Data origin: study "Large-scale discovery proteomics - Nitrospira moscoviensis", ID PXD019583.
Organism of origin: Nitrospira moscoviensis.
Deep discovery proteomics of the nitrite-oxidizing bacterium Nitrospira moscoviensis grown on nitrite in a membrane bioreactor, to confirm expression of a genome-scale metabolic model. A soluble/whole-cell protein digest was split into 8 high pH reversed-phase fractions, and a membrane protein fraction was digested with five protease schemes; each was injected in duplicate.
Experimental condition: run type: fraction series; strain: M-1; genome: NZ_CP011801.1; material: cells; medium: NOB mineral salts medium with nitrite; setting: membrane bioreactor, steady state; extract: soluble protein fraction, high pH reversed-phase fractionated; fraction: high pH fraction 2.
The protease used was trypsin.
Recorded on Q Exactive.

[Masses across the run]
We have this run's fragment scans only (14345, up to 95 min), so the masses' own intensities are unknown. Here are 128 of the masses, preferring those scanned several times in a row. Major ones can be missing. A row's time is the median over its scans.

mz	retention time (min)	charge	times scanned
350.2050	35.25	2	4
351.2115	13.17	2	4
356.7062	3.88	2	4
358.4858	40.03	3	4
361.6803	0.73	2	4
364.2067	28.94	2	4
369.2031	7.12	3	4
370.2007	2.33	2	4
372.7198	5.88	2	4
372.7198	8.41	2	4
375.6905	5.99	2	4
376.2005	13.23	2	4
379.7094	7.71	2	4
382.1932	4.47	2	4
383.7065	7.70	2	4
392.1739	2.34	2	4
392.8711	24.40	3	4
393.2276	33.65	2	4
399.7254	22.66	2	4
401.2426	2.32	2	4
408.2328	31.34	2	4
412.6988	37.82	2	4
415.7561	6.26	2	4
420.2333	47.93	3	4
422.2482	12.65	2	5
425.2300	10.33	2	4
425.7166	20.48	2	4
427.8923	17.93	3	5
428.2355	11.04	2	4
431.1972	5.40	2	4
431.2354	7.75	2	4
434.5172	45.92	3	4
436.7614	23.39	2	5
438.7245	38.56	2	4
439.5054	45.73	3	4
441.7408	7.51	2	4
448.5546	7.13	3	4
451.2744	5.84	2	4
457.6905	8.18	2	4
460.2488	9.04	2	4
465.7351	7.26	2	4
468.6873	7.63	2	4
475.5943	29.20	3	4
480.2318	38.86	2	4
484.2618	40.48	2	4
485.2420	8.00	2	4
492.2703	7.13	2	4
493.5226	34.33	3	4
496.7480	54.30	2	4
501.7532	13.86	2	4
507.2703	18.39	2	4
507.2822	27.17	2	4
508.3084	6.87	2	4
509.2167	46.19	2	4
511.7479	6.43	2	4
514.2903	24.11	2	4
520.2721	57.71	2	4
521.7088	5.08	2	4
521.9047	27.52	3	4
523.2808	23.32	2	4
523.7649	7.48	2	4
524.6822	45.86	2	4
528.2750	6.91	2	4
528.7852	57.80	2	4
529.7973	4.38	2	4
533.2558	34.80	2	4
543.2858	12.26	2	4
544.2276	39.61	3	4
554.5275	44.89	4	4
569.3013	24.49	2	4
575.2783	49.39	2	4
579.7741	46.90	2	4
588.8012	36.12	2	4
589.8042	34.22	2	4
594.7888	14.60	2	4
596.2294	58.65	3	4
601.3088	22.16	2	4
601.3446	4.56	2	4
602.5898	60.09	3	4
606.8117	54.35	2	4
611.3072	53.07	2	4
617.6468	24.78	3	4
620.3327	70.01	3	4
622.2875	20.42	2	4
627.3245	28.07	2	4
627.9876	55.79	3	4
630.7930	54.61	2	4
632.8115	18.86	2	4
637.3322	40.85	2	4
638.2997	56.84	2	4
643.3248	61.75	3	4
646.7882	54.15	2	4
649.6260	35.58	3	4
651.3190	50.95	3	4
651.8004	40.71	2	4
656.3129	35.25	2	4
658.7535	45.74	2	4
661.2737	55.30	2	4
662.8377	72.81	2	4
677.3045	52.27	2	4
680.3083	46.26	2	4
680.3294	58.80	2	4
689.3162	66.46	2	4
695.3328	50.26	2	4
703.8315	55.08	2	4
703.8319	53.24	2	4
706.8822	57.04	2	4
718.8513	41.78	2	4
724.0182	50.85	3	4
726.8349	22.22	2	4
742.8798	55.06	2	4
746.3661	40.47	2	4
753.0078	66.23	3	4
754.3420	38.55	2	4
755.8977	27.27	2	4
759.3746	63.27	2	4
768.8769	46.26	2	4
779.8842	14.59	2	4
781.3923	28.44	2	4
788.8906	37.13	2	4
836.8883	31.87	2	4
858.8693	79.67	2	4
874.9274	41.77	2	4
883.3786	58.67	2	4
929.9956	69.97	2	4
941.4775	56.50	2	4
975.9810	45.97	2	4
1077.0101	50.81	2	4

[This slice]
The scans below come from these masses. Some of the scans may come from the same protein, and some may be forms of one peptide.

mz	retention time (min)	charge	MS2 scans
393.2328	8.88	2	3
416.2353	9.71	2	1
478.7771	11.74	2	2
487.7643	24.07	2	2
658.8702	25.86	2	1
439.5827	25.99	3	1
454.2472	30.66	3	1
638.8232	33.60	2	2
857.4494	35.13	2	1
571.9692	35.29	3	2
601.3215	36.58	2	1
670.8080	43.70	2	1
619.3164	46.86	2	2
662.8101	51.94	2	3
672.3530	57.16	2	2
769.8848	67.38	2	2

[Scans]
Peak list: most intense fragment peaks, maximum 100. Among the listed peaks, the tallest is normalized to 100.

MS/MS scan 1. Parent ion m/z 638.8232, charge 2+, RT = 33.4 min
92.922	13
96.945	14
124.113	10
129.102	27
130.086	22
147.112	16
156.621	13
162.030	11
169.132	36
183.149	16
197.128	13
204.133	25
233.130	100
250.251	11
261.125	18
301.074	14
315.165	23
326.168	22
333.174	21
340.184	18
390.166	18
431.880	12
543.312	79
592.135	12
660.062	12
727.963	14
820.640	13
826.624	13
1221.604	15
Best candidate: M(+15.99)IESTGVPIEGK [very high]
Protein: Bifunctional protein FolD (folD, A0A0K2G8C4)
Assigned peaks: [(147.112, "y1"), (204.133, "y2"), (333.174, "y3"), (543.312, "y5"), (261.125, "b2"), (390.166, "b3"), (129.102, "y1-H2O"), (130.086, "y1-NH3"), (315.165, "y3-H2O"), (197.128, "b2-CH4SO"), (326.168, "b3-CH4SO"), (233.130, "a2"), (340.184, "int(PIE)")]

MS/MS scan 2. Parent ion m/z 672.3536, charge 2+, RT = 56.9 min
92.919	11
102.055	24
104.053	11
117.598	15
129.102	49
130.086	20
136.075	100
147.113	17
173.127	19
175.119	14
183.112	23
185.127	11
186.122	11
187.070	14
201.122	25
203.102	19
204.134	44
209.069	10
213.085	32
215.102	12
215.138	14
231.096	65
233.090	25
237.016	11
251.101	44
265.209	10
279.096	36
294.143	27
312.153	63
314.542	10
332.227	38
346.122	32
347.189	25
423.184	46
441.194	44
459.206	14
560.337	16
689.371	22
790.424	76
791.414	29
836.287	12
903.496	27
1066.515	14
Best candidate: (-17.03)-QVTELTEDIKGK [very high]
Protein: Hypoxanthine phosphoribosyltransferase (hpt, A0A0K2GBF0)
Assigned peaks: [(147.113, "y1"), (204.134, "y2"), (332.227, "y3"), (560.337, "y5"), (689.371, "y6"), (790.424, "y7"), (903.496, "y8"), (312.153, "b3"), (441.194, "b4"), (129.102, "y1-H2O"), (130.086, "y1-NH3"), (186.122, "y2-H2O"), (294.143, "b3-H2O"), (423.184, "b4-H2O"), (183.112, "a2"), (346.122, "int(TED)"), (459.206, "int(LTED)"), (102.055, "imm. E")]

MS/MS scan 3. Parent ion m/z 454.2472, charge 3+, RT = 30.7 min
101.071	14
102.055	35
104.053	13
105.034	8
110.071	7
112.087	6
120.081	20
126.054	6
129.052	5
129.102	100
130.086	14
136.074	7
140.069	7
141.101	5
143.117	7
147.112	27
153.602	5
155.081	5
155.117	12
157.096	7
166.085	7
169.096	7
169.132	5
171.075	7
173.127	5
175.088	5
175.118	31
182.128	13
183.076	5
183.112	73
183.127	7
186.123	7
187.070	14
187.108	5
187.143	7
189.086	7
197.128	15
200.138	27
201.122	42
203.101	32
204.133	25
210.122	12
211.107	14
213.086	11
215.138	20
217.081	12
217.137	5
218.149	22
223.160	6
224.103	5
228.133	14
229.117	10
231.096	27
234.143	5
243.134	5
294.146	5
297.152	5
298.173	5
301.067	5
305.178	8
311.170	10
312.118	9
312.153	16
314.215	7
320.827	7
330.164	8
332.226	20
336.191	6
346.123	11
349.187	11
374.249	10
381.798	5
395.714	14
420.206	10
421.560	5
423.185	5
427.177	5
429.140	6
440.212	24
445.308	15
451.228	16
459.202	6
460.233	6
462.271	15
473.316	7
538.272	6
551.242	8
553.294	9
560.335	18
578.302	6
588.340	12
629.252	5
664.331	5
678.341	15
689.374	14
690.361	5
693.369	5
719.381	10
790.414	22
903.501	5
Relative to scan 2, the neutral mass is about 17.03 Da heavier. Recurring here: that scan's y1, y2, y3, y5, y6, y7 and y8.
Best candidate: QVTELTEDIKGK [very high]
Protein: Hypoxanthine phosphoribosyltransferase (hpt, A0A0K2GBF0)
Assigned peaks: [(147.112, "y1"), (204.133, "y2"), (332.226, "y3"), (445.308, "y4"), (223.160, "y4(2+)"), (560.335, "y5"), (689.374, "y6"), (790.414, "y7"), (395.714, "y7(2+)"), (903.501, "y8"), (228.133, "b2"), (129.102, "y1-H2O"), (130.086, "y1-NH3"), (186.123, "y2-H2O"), (187.108, "y2-NH3"), (314.215, "y3-H2O"), (336.191, "y6-H2O(2+)"), (210.122, "b2-H2O"), (211.107, "b2-NH3"), (311.170, "b3-H2O"), (312.153, "b3-NH3"), (440.212, "b4-H2O"), (553.294, "b5-H2O"), (101.071, "a1"), (200.138, "a2"), (346.123, "int(TED)"), (459.202, "int(LTED)"), (102.055, "imm. E")]
Looks chimeric with: EVTDLMAK, charge 2, m/z 453.73; its peaks: y2 218.149, b2 229.117, b3 330.164, y3 349.187, y4 462.271, y6 678.341

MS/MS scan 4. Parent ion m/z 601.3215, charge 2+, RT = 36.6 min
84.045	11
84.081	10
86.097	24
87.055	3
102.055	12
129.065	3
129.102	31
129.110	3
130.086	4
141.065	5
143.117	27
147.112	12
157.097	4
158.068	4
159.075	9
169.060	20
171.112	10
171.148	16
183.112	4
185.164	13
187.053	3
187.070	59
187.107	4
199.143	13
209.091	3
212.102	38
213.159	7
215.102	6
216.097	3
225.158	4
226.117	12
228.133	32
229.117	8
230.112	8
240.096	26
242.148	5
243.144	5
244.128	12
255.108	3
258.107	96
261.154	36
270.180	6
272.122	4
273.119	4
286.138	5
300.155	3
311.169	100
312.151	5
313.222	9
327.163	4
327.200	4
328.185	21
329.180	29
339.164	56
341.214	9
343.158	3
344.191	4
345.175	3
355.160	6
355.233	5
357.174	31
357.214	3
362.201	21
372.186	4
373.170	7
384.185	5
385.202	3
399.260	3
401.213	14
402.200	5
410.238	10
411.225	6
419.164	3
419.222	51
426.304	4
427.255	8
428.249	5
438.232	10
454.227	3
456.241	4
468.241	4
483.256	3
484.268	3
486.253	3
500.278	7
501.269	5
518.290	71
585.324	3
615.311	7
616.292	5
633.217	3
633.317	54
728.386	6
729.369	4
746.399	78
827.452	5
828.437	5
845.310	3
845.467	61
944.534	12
Best candidate: EGAVVIDVGTNK [very high]
Protein: Bifunctional protein FolD (folD, A0A0K2G8C4)
Assigned peaks: [(147.112, "y1"), (261.154, "y2"), (362.201, "y3"), (419.222, "y4"), (518.290, "y5"), (633.317, "y6"), (746.399, "y7"), (845.467, "y8"), (944.534, "y9"), (187.070, "b2"), (258.107, "b3"), (357.174, "b4"), (456.241, "b5"), (129.102, "y1-H2O"), (130.086, "y1-NH3"), (243.144, "y2-H2O"), (244.128, "y2-NH3"), (344.191, "y3-H2O"), (345.175, "y3-NH3"), (401.213, "y4-H2O"), (402.200, "y4-NH3"), (500.278, "y5-H2O"), (615.311, "y6-H2O"), (616.292, "y6-NH3"), (728.386, "y7-H2O"), (729.369, "y7-NH3"), (827.452, "y8-H2O"), (828.437, "y8-NH3"), (169.060, "b2-H2O"), (240.096, "b3-H2O"), (339.164, "b4-H2O"), (438.232, "b5-H2O"), (102.055, "a1"), (159.075, "a2"), (230.112, "a3"), (329.180, "a4"), (428.249, "a5"), (129.065, "int(GA)"), (143.117, "int(AV-CO)"), (157.097, "int(VG)"), (171.112, "int(AV)"), (171.148, "int(VV-CO)"), (185.164, "int(VI-CO)"), (187.107, "int(DV-CO)"), (199.143, "int(VV)"), (213.159, "int(VI)"), (215.102, "int(DV)"), (216.097, "int(TN)"), (228.133, "int(GAV)"), (229.117, "int(ID)"), (255.108, "int(GTN-H2O)"), (270.180, "int(AVV)"), (272.122, "int(DVG)"), (273.119, "int(GTN)"), (327.200, "int(GAVV)"), (328.185, "int(VID)"), (372.186, "int(VGTN)"), (373.170, "int(DVGT)"), (427.255, "int(VVID)"), (84.045, "imm. E-H2O"), (84.081, "imm. K-NH3"), (86.097, "imm. L/I"), (87.055, "imm. N")]

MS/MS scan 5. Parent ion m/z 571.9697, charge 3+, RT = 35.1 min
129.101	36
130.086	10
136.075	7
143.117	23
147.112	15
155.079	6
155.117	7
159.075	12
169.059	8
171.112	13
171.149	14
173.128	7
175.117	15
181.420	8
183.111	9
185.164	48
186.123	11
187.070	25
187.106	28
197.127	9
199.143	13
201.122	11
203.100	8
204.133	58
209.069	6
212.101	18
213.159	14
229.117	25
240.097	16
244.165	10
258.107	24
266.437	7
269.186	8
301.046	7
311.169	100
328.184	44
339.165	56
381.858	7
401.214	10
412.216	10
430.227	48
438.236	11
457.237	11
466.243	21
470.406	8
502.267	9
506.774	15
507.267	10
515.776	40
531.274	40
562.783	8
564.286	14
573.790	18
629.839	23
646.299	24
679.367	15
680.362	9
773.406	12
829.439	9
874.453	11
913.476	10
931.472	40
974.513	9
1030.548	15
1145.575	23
Relative to scan 4, this peptide measures about 512.26 Da heavier. Shared peaks include that scan's b2, b3 and y1. Moved by the same mass: scan 4's y2 to 773.406 (y7 here), y3 to 874.453 (y8 here), y4 to 931.472 (y9 here), y5 to 1030.548 (y10 here), y6 to 1145.575 (y11 here).
Best candidate: EGAVVIDVGTNKTPEGK [very high]
Protein: Bifunctional protein FolD (folD, A0A0K2G8C4)
Assigned peaks: [(147.112, "y1"), (204.133, "y2"), (430.227, "y4"), (531.274, "y5"), (773.406, "y7"), (874.453, "y8"), (931.472, "y9"), (466.243, "y9(2+)"), (1030.548, "y10"), (515.776, "y10(2+)"), (1145.575, "y11"), (679.367, "y13(2+)"), (187.070, "b2"), (258.107, "b3"), (129.101, "y1-H2O"), (130.086, "y1-NH3"), (186.123, "y2-H2O"), (187.106, "y2-NH3"), (412.216, "y4-H2O"), (913.476, "y9-H2O"), (457.237, "y9-H2O(2+)"), (506.774, "y10-H2O(2+)"), (507.267, "y10-NH3(2+)"), (564.286, "y11-H2O(2+)"), (169.059, "b2-H2O"), (240.097, "b3-H2O"), (339.165, "b4-H2O"), (438.236, "b5-H2O"), (159.075, "a2"), (143.117, "int(AV-CO)"), (171.112, "int(AV)"), (171.149, "int(VV-CO)"), (185.164, "int(VI-CO)"), (199.143, "int(VV)"), (201.122, "int(ID-CO)"), (213.159, "int(VI)"), (229.117, "int(ID)"), (328.184, "int(VID)"), (401.214, "int(GTNK)")]

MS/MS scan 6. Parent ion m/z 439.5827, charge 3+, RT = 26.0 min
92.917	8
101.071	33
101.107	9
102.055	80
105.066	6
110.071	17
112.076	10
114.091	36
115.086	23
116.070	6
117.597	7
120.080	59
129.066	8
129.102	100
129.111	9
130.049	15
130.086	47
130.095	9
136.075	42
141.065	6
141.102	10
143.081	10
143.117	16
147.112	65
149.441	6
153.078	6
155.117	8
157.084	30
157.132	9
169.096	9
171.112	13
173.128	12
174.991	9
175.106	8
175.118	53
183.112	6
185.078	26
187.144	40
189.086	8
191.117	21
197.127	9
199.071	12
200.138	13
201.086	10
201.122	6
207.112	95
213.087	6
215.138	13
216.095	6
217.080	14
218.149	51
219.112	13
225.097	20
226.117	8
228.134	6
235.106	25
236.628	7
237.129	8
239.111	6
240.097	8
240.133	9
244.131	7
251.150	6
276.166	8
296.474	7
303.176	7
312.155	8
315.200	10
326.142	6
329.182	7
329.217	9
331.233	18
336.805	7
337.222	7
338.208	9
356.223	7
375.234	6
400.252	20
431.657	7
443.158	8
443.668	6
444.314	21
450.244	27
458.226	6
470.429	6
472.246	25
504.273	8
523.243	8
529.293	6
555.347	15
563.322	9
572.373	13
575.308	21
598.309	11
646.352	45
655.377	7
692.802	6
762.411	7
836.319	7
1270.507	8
Best candidate: KTVAESEQLLAK [very high]
Protein: DUF948 domain-containing protein (NITMOv2_3431, A0A0K2GFT8)
Assigned peaks: [(147.112, "y1"), (218.149, "y2"), (331.233, "y3"), (444.314, "y4"), (572.373, "y5"), (329.217, "b3"), (400.252, "b4"), (529.293, "b5"), (129.102, "y1-H2O"), (130.086, "y1-NH3"), (200.138, "y2-H2O"), (201.122, "y2-NH3"), (555.347, "y5-NH3"), (450.244, "y8-H2O(2+)"), (598.309, "b6-H2O"), (101.107, "a1"), (101.071, "imm. Q"), (102.055, "imm. E")]

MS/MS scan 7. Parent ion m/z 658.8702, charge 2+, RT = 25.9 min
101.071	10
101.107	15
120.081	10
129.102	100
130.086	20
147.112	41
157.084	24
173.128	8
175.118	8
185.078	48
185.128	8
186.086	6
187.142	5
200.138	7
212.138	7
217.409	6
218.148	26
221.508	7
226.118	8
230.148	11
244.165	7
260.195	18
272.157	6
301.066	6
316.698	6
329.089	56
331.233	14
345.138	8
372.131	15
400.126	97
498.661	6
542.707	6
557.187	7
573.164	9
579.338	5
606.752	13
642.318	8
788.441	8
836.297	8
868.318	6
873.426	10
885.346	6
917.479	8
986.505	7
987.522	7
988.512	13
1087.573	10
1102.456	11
Same neutral mass as scan 6, in a different charge state and at about the same time. Recurring here: scan 6's y1, y2 and y3.
Best candidate: KTVAESEQLLAK [very high]
Protein: DUF948 domain-containing protein (NITMOv2_3431, A0A0K2GFT8)
Assigned peaks: [(147.112, "y1"), (218.148, "y2"), (331.233, "y3"), (788.441, "y7"), (917.479, "y8"), (988.512, "y9"), (1087.573, "y10"), (230.148, "b2"), (873.426, "b8"), (986.505, "b9"), (129.102, "y1-H2O"), (130.086, "y1-NH3"), (200.138, "y2-H2O"), (212.138, "b2-H2O"), (101.107, "a1"), (272.157, "int(TVA)"), (345.138, "int(SEQ)"), (101.071, "imm. Q")]

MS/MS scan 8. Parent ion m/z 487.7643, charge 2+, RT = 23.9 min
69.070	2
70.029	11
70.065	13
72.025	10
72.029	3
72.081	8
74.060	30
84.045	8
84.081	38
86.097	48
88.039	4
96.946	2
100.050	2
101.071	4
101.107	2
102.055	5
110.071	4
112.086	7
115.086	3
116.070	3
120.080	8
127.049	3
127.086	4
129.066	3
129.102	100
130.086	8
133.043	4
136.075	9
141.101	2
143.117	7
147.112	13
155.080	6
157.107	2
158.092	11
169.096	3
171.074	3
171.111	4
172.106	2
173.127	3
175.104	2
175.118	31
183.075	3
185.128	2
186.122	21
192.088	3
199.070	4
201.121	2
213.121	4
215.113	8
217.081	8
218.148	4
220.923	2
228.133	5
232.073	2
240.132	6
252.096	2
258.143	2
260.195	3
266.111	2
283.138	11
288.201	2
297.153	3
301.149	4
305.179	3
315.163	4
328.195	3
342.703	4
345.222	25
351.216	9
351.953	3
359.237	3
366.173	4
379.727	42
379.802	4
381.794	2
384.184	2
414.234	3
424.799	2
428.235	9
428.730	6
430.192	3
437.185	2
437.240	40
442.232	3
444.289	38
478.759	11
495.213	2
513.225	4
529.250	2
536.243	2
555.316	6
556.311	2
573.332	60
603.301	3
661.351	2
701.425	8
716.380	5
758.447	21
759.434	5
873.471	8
Best candidate: not identified

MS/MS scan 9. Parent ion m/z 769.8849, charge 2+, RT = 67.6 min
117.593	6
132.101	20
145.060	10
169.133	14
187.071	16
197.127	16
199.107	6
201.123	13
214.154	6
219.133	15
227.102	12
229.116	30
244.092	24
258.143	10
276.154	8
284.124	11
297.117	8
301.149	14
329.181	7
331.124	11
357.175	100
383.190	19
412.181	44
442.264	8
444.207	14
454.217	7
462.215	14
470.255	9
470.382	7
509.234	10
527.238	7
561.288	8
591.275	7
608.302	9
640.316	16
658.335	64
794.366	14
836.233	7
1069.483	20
Best candidate: LDQIPEGQPVGEGSL [very high]
Protein: Penicillin-binding protein 1A (mrcA, A0A0K2GID9)
Assigned peaks: [(132.101, "y1"), (219.133, "y2"), (276.154, "y3"), (462.215, "y5"), (561.288, "y6"), (658.335, "y7"), (229.116, "b2"), (357.175, "b3"), (470.255, "b4"), (258.143, "y3-H2O"), (444.207, "y5-H2O"), (640.316, "y7-H2O"), (201.123, "a2"), (329.181, "a3"), (442.264, "a4"), (145.060, "int(GS)"), (169.133, "int(PV-CO)"), (187.071, "int(EG)"), (197.127, "int(PV)"), (199.107, "int(PE-CO)"), (227.102, "int(PE)"), (244.092, "int(DQ)"), (284.124, "int(PEG)"), (331.124, "int(GEGS)"), (383.190, "int(PVGE)"), (412.181, "int(PEGQ)"), (509.234, "int(PEGQP)"), (608.302, "int(PEGQPV)")]

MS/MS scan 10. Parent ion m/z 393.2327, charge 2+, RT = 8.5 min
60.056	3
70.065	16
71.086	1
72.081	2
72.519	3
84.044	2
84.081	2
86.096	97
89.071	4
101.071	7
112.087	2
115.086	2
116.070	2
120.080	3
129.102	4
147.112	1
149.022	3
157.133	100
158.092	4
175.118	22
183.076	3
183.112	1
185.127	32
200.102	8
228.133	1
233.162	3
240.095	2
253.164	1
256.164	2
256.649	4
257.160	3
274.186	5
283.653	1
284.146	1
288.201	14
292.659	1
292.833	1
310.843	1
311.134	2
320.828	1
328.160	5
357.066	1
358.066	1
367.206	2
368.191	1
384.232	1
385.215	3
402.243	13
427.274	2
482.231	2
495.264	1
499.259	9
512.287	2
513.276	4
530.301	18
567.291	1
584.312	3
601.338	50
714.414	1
Best candidate: ALAQQVR [very high]
Protein: Bifunctional protein FolD (folD, A0A0K2G8C4)
Assigned peaks: [(175.118, "y1"), (274.186, "y2"), (402.243, "y3"), (530.301, "y4"), (601.338, "y5"), (185.127, "b2"), (256.164, "b3"), (158.092, "y1-NH3"), (257.160, "y2-NH3"), (385.215, "y3-NH3"), (512.287, "y4-H2O"), (513.276, "y4-NH3"), (584.312, "y5-NH3"), (292.659, "y5-NH3(2+)"), (157.133, "a2"), (384.232, "p-H2O(2+)"), (200.102, "int(AQ)"), (228.133, "int(QV)"), (328.160, "int(AQQ)"), (72.081, "imm. V"), (84.044, "imm. Q-NH3"), (86.096, "imm. L/I"), (101.071, "imm. Q"), (112.087, "imm. R-NH3")]

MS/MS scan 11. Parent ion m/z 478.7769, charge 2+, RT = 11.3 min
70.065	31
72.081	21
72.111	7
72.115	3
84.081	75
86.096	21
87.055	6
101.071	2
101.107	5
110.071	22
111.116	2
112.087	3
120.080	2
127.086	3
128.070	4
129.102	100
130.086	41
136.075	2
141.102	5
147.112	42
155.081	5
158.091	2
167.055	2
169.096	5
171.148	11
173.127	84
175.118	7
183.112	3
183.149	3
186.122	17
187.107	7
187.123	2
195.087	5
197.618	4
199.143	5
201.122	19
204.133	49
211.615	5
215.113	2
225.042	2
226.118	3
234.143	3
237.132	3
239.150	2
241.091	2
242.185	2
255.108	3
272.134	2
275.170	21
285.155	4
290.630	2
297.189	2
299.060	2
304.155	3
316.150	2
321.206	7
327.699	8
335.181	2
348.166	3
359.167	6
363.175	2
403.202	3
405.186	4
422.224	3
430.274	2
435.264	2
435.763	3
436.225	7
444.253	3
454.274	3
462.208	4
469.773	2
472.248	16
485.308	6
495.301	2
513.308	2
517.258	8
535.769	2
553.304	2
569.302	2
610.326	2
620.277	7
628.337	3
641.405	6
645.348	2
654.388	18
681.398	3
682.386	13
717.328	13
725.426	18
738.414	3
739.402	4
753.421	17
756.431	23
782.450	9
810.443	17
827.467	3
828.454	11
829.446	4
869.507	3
Best candidate: SLDRPIAGK [very high]
Protein: Penicillin-binding protein 1A (mrcA, A0A0K2GID9)
Assigned peaks: [(147.112, "y1"), (204.133, "y2"), (275.170, "y3"), (485.308, "y5"), (641.405, "y6"), (321.206, "y6(2+)"), (756.431, "y7"), (869.507, "y8"), (435.264, "y8(2+)"), (201.122, "b2"), (316.150, "b3"), (472.248, "b4"), (569.302, "b5"), (285.155, "b5(2+)"), (682.386, "b6"), (753.421, "b7"), (810.443, "b8"), (129.102, "y1-H2O"), (130.086, "y1-NH3"), (186.122, "y2-H2O"), (187.107, "y2-NH3"), (738.414, "y7-H2O"), (739.402, "y7-NH3"), (183.112, "b2-H2O"), (173.127, "a2"), (444.253, "a4"), (654.388, "a6"), (725.426, "a7"), (782.450, "a8"), (469.773, "p-H2O(2+)"), (272.134, "int(DR)"), (70.065, "imm. P"), (84.081, "imm. K-NH3"), (86.096, "imm. L/I"), (101.107, "imm. K"), (112.087, "imm. R-NH3"), (187.123, "y2-H2O M+1"), (435.763, "y8(2+) M+1")]

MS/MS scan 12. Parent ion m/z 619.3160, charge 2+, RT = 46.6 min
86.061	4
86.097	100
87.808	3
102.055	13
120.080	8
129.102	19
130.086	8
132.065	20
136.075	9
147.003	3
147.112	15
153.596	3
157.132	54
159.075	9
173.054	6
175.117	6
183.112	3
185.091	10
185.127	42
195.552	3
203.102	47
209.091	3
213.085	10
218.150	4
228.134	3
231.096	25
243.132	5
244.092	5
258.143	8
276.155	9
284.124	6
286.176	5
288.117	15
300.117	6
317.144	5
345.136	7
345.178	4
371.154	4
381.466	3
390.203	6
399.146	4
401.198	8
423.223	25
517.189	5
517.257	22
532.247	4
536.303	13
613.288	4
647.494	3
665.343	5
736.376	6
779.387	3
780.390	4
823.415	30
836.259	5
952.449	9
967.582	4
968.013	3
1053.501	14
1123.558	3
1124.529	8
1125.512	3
Best candidate: LATESAELFEK [very high]
Protein: Bifunctional protein FolD (folD, A0A0K2G8C4)
Assigned peaks: [(147.112, "y1"), (276.155, "y2"), (423.223, "y3"), (536.303, "y4"), (665.343, "y5"), (736.376, "y6"), (823.415, "y7"), (952.449, "y8"), (1053.501, "y9"), (1124.529, "y10"), (185.127, "b2"), (286.176, "b3"), (129.102, "y1-H2O"), (130.086, "y1-NH3"), (258.143, "y2-H2O"), (157.132, "a2"), (159.075, "int(SA)"), (203.102, "int(TE-CO)"), (213.085, "int(TE-H2O)"), (231.096, "int(TE)"), (243.132, "int(EL)"), (288.117, "int(ESA)"), (390.203, "int(ELF)"), (401.198, "int(SAEL)"), (86.097, "imm. L/I"), (102.055, "imm. E"), (120.080, "imm. F")]

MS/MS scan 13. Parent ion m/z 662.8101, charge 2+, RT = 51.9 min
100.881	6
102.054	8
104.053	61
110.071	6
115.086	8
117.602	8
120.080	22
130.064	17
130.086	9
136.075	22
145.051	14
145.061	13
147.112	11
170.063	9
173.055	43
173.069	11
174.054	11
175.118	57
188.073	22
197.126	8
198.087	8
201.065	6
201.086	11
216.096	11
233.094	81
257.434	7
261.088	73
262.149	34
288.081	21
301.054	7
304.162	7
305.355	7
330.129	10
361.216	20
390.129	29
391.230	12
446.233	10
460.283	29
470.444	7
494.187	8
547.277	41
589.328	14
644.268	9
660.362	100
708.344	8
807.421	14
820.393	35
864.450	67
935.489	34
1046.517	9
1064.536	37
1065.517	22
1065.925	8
Best candidate: MEEAGFITAAER [very high]
Protein: Penicillin-binding protein 1A (mrcA, A0A0K2GID9)
Assigned peaks: [(175.118, "y1"), (304.162, "y2"), (446.233, "y4"), (547.277, "y5"), (660.362, "y6"), (807.421, "y7"), (864.450, "y8"), (935.489, "y9"), (1064.536, "y10"), (261.088, "b2"), (390.129, "b3"), (1046.517, "y10-H2O"), (233.094, "a2"), (201.086, "int(EA)"), (330.129, "int(EEA)"), (102.054, "imm. E"), (104.053, "imm. M"), (120.080, "imm. F")]

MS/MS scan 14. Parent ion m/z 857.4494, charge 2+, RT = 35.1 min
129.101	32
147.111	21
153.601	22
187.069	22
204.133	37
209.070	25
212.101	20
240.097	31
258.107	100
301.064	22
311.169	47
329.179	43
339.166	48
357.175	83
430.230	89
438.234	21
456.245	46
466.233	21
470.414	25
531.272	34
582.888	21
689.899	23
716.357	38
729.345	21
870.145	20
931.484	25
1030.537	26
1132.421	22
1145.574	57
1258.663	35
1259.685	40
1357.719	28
Same neutral mass as scan 5, at another charge and at about the same time. The peaks in common include scan 5's b3, y1, y2, y4, y5, y9, y10 and y11.
Best candidate: EGAVVIDVGTNKTPEGK [very high]
Protein: Bifunctional protein FolD (folD, A0A0K2G8C4)
Assigned peaks: [(147.111, "y1"), (204.133, "y2"), (430.230, "y4"), (531.272, "y5"), (931.484, "y9"), (1030.537, "y10"), (1145.574, "y11"), (1258.663, "y12"), (1357.719, "y13"), (187.069, "b2"), (258.107, "b3"), (357.175, "b4"), (456.245, "b5"), (129.101, "y1-H2O"), (240.097, "b3-H2O"), (339.166, "b4-H2O"), (438.234, "b5-H2O"), (329.179, "a4")]

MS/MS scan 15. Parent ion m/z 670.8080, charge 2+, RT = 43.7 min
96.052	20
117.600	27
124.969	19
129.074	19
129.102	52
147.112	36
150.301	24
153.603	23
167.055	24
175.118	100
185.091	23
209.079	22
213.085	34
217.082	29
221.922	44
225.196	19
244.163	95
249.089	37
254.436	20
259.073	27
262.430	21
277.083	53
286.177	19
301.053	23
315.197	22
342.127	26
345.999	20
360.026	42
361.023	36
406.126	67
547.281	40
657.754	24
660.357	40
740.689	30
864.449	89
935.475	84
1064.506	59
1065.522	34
Relative to scan 13, the neutral mass is about 16.00 Da heavier. Recurring here: scan 13's y1, y5, y6, y8 and y9. Shifted by that mass: scan 13's b2 to 277.083, b3 to 406.126.
Best candidate: M(+15.99)EEAGFITAAER [very high]
Protein: Penicillin-binding protein 1A (mrcA, A0A0K2GID9)
Assigned peaks: [(175.118, "y1"), (547.281, "y5"), (660.357, "y6"), (864.449, "y8"), (935.475, "y9"), (277.083, "b2"), (406.126, "b3"), (213.085, "b2-CH4SO"), (259.073, "b2-H2O"), (342.127, "b3-CH4SO"), (249.089, "a2")]

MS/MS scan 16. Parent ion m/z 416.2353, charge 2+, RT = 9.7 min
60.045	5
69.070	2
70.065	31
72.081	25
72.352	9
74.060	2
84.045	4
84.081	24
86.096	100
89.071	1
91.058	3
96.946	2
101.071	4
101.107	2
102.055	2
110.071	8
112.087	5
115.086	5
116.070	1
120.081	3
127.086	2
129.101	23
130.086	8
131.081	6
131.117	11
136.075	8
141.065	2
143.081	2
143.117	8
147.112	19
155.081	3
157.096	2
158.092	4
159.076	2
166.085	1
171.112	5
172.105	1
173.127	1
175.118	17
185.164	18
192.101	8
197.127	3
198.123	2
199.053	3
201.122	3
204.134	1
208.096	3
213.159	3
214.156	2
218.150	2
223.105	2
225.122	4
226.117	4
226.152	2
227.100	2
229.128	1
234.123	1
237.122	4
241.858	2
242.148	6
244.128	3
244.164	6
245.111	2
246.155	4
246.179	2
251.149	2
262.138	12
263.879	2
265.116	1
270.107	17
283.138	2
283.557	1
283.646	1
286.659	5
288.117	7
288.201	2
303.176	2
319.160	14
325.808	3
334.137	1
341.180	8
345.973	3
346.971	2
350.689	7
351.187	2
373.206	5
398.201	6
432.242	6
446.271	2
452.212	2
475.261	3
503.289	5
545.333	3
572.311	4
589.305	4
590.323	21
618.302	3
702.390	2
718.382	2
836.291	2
Best candidate: IQSGSIAR [very high]
Protein: Large ribosomal subunit assembly factor BipA (bipA, A0A0K2GJ89)
Assigned peaks: [(175.118, "y1"), (246.155, "y2"), (446.271, "y4"), (503.289, "y5"), (590.323, "y6"), (718.382, "y7"), (242.148, "b2"), (158.092, "y1-NH3"), (229.128, "y2-NH3"), (572.311, "y6-H2O"), (286.659, "y6-H2O(2+)"), (350.689, "y7-H2O(2+)"), (225.122, "b2-NH3"), (214.156, "a2"), (60.045, "imm. S"), (84.045, "imm. Q-NH3"), (86.096, "imm. L/I"), (101.071, "imm. Q"), (112.087, "imm. R-NH3")]

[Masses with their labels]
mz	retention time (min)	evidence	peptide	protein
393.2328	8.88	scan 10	ALAQQVR	folD
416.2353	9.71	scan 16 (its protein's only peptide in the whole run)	IQSGSIAR	bipA (rests on one peptide)
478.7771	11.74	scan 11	SLDRPIAGK	mrcA
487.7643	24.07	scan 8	unknown	-
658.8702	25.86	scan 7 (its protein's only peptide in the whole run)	KTVAESEQLLAK	DUF948 domain-containing protein (A0A0K2GFT8) (rests on one peptide)
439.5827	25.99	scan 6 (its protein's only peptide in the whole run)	KTVAESEQLLAK	DUF948 domain-containing protein (A0A0K2GFT8) (rests on one peptide)
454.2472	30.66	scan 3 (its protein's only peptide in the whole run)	QVTELTEDIKGK	hpt (rests on one peptide)
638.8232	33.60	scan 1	M(+15.99)IESTGVPIEGK	folD
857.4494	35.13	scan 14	EGAVVIDVGTNKTPEGK	folD
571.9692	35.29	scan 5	EGAVVIDVGTNKTPEGK	folD
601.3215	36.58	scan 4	EGAVVIDVGTNK	folD
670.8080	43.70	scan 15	M(+15.99)EEAGFITAAER	mrcA
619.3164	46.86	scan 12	LATESAELFEK	folD
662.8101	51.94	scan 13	MEEAGFITAAER	mrcA
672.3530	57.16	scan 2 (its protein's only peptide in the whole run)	(-17.03)-QVTELTEDIKGK	hpt (rests on one peptide)
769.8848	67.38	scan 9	LDQIPEGQPVGEGSL	mrcA

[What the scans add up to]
- Scans 1, 4, 5, 10, 12 and 14: 5 peptides of Bifunctional protein FolD (folD, A0A0K2G8C4). These scans cover residues 10-16, 19-29, 149-160 and 223-239 of its 286 residues.
- Scans 9, 11, 13 and 15: 3 peptides of Penicillin-binding protein 1A (mrcA, A0A0K2GID9). These scans cover residues 247-258, 659-667 and 786-800 of its 800 residues.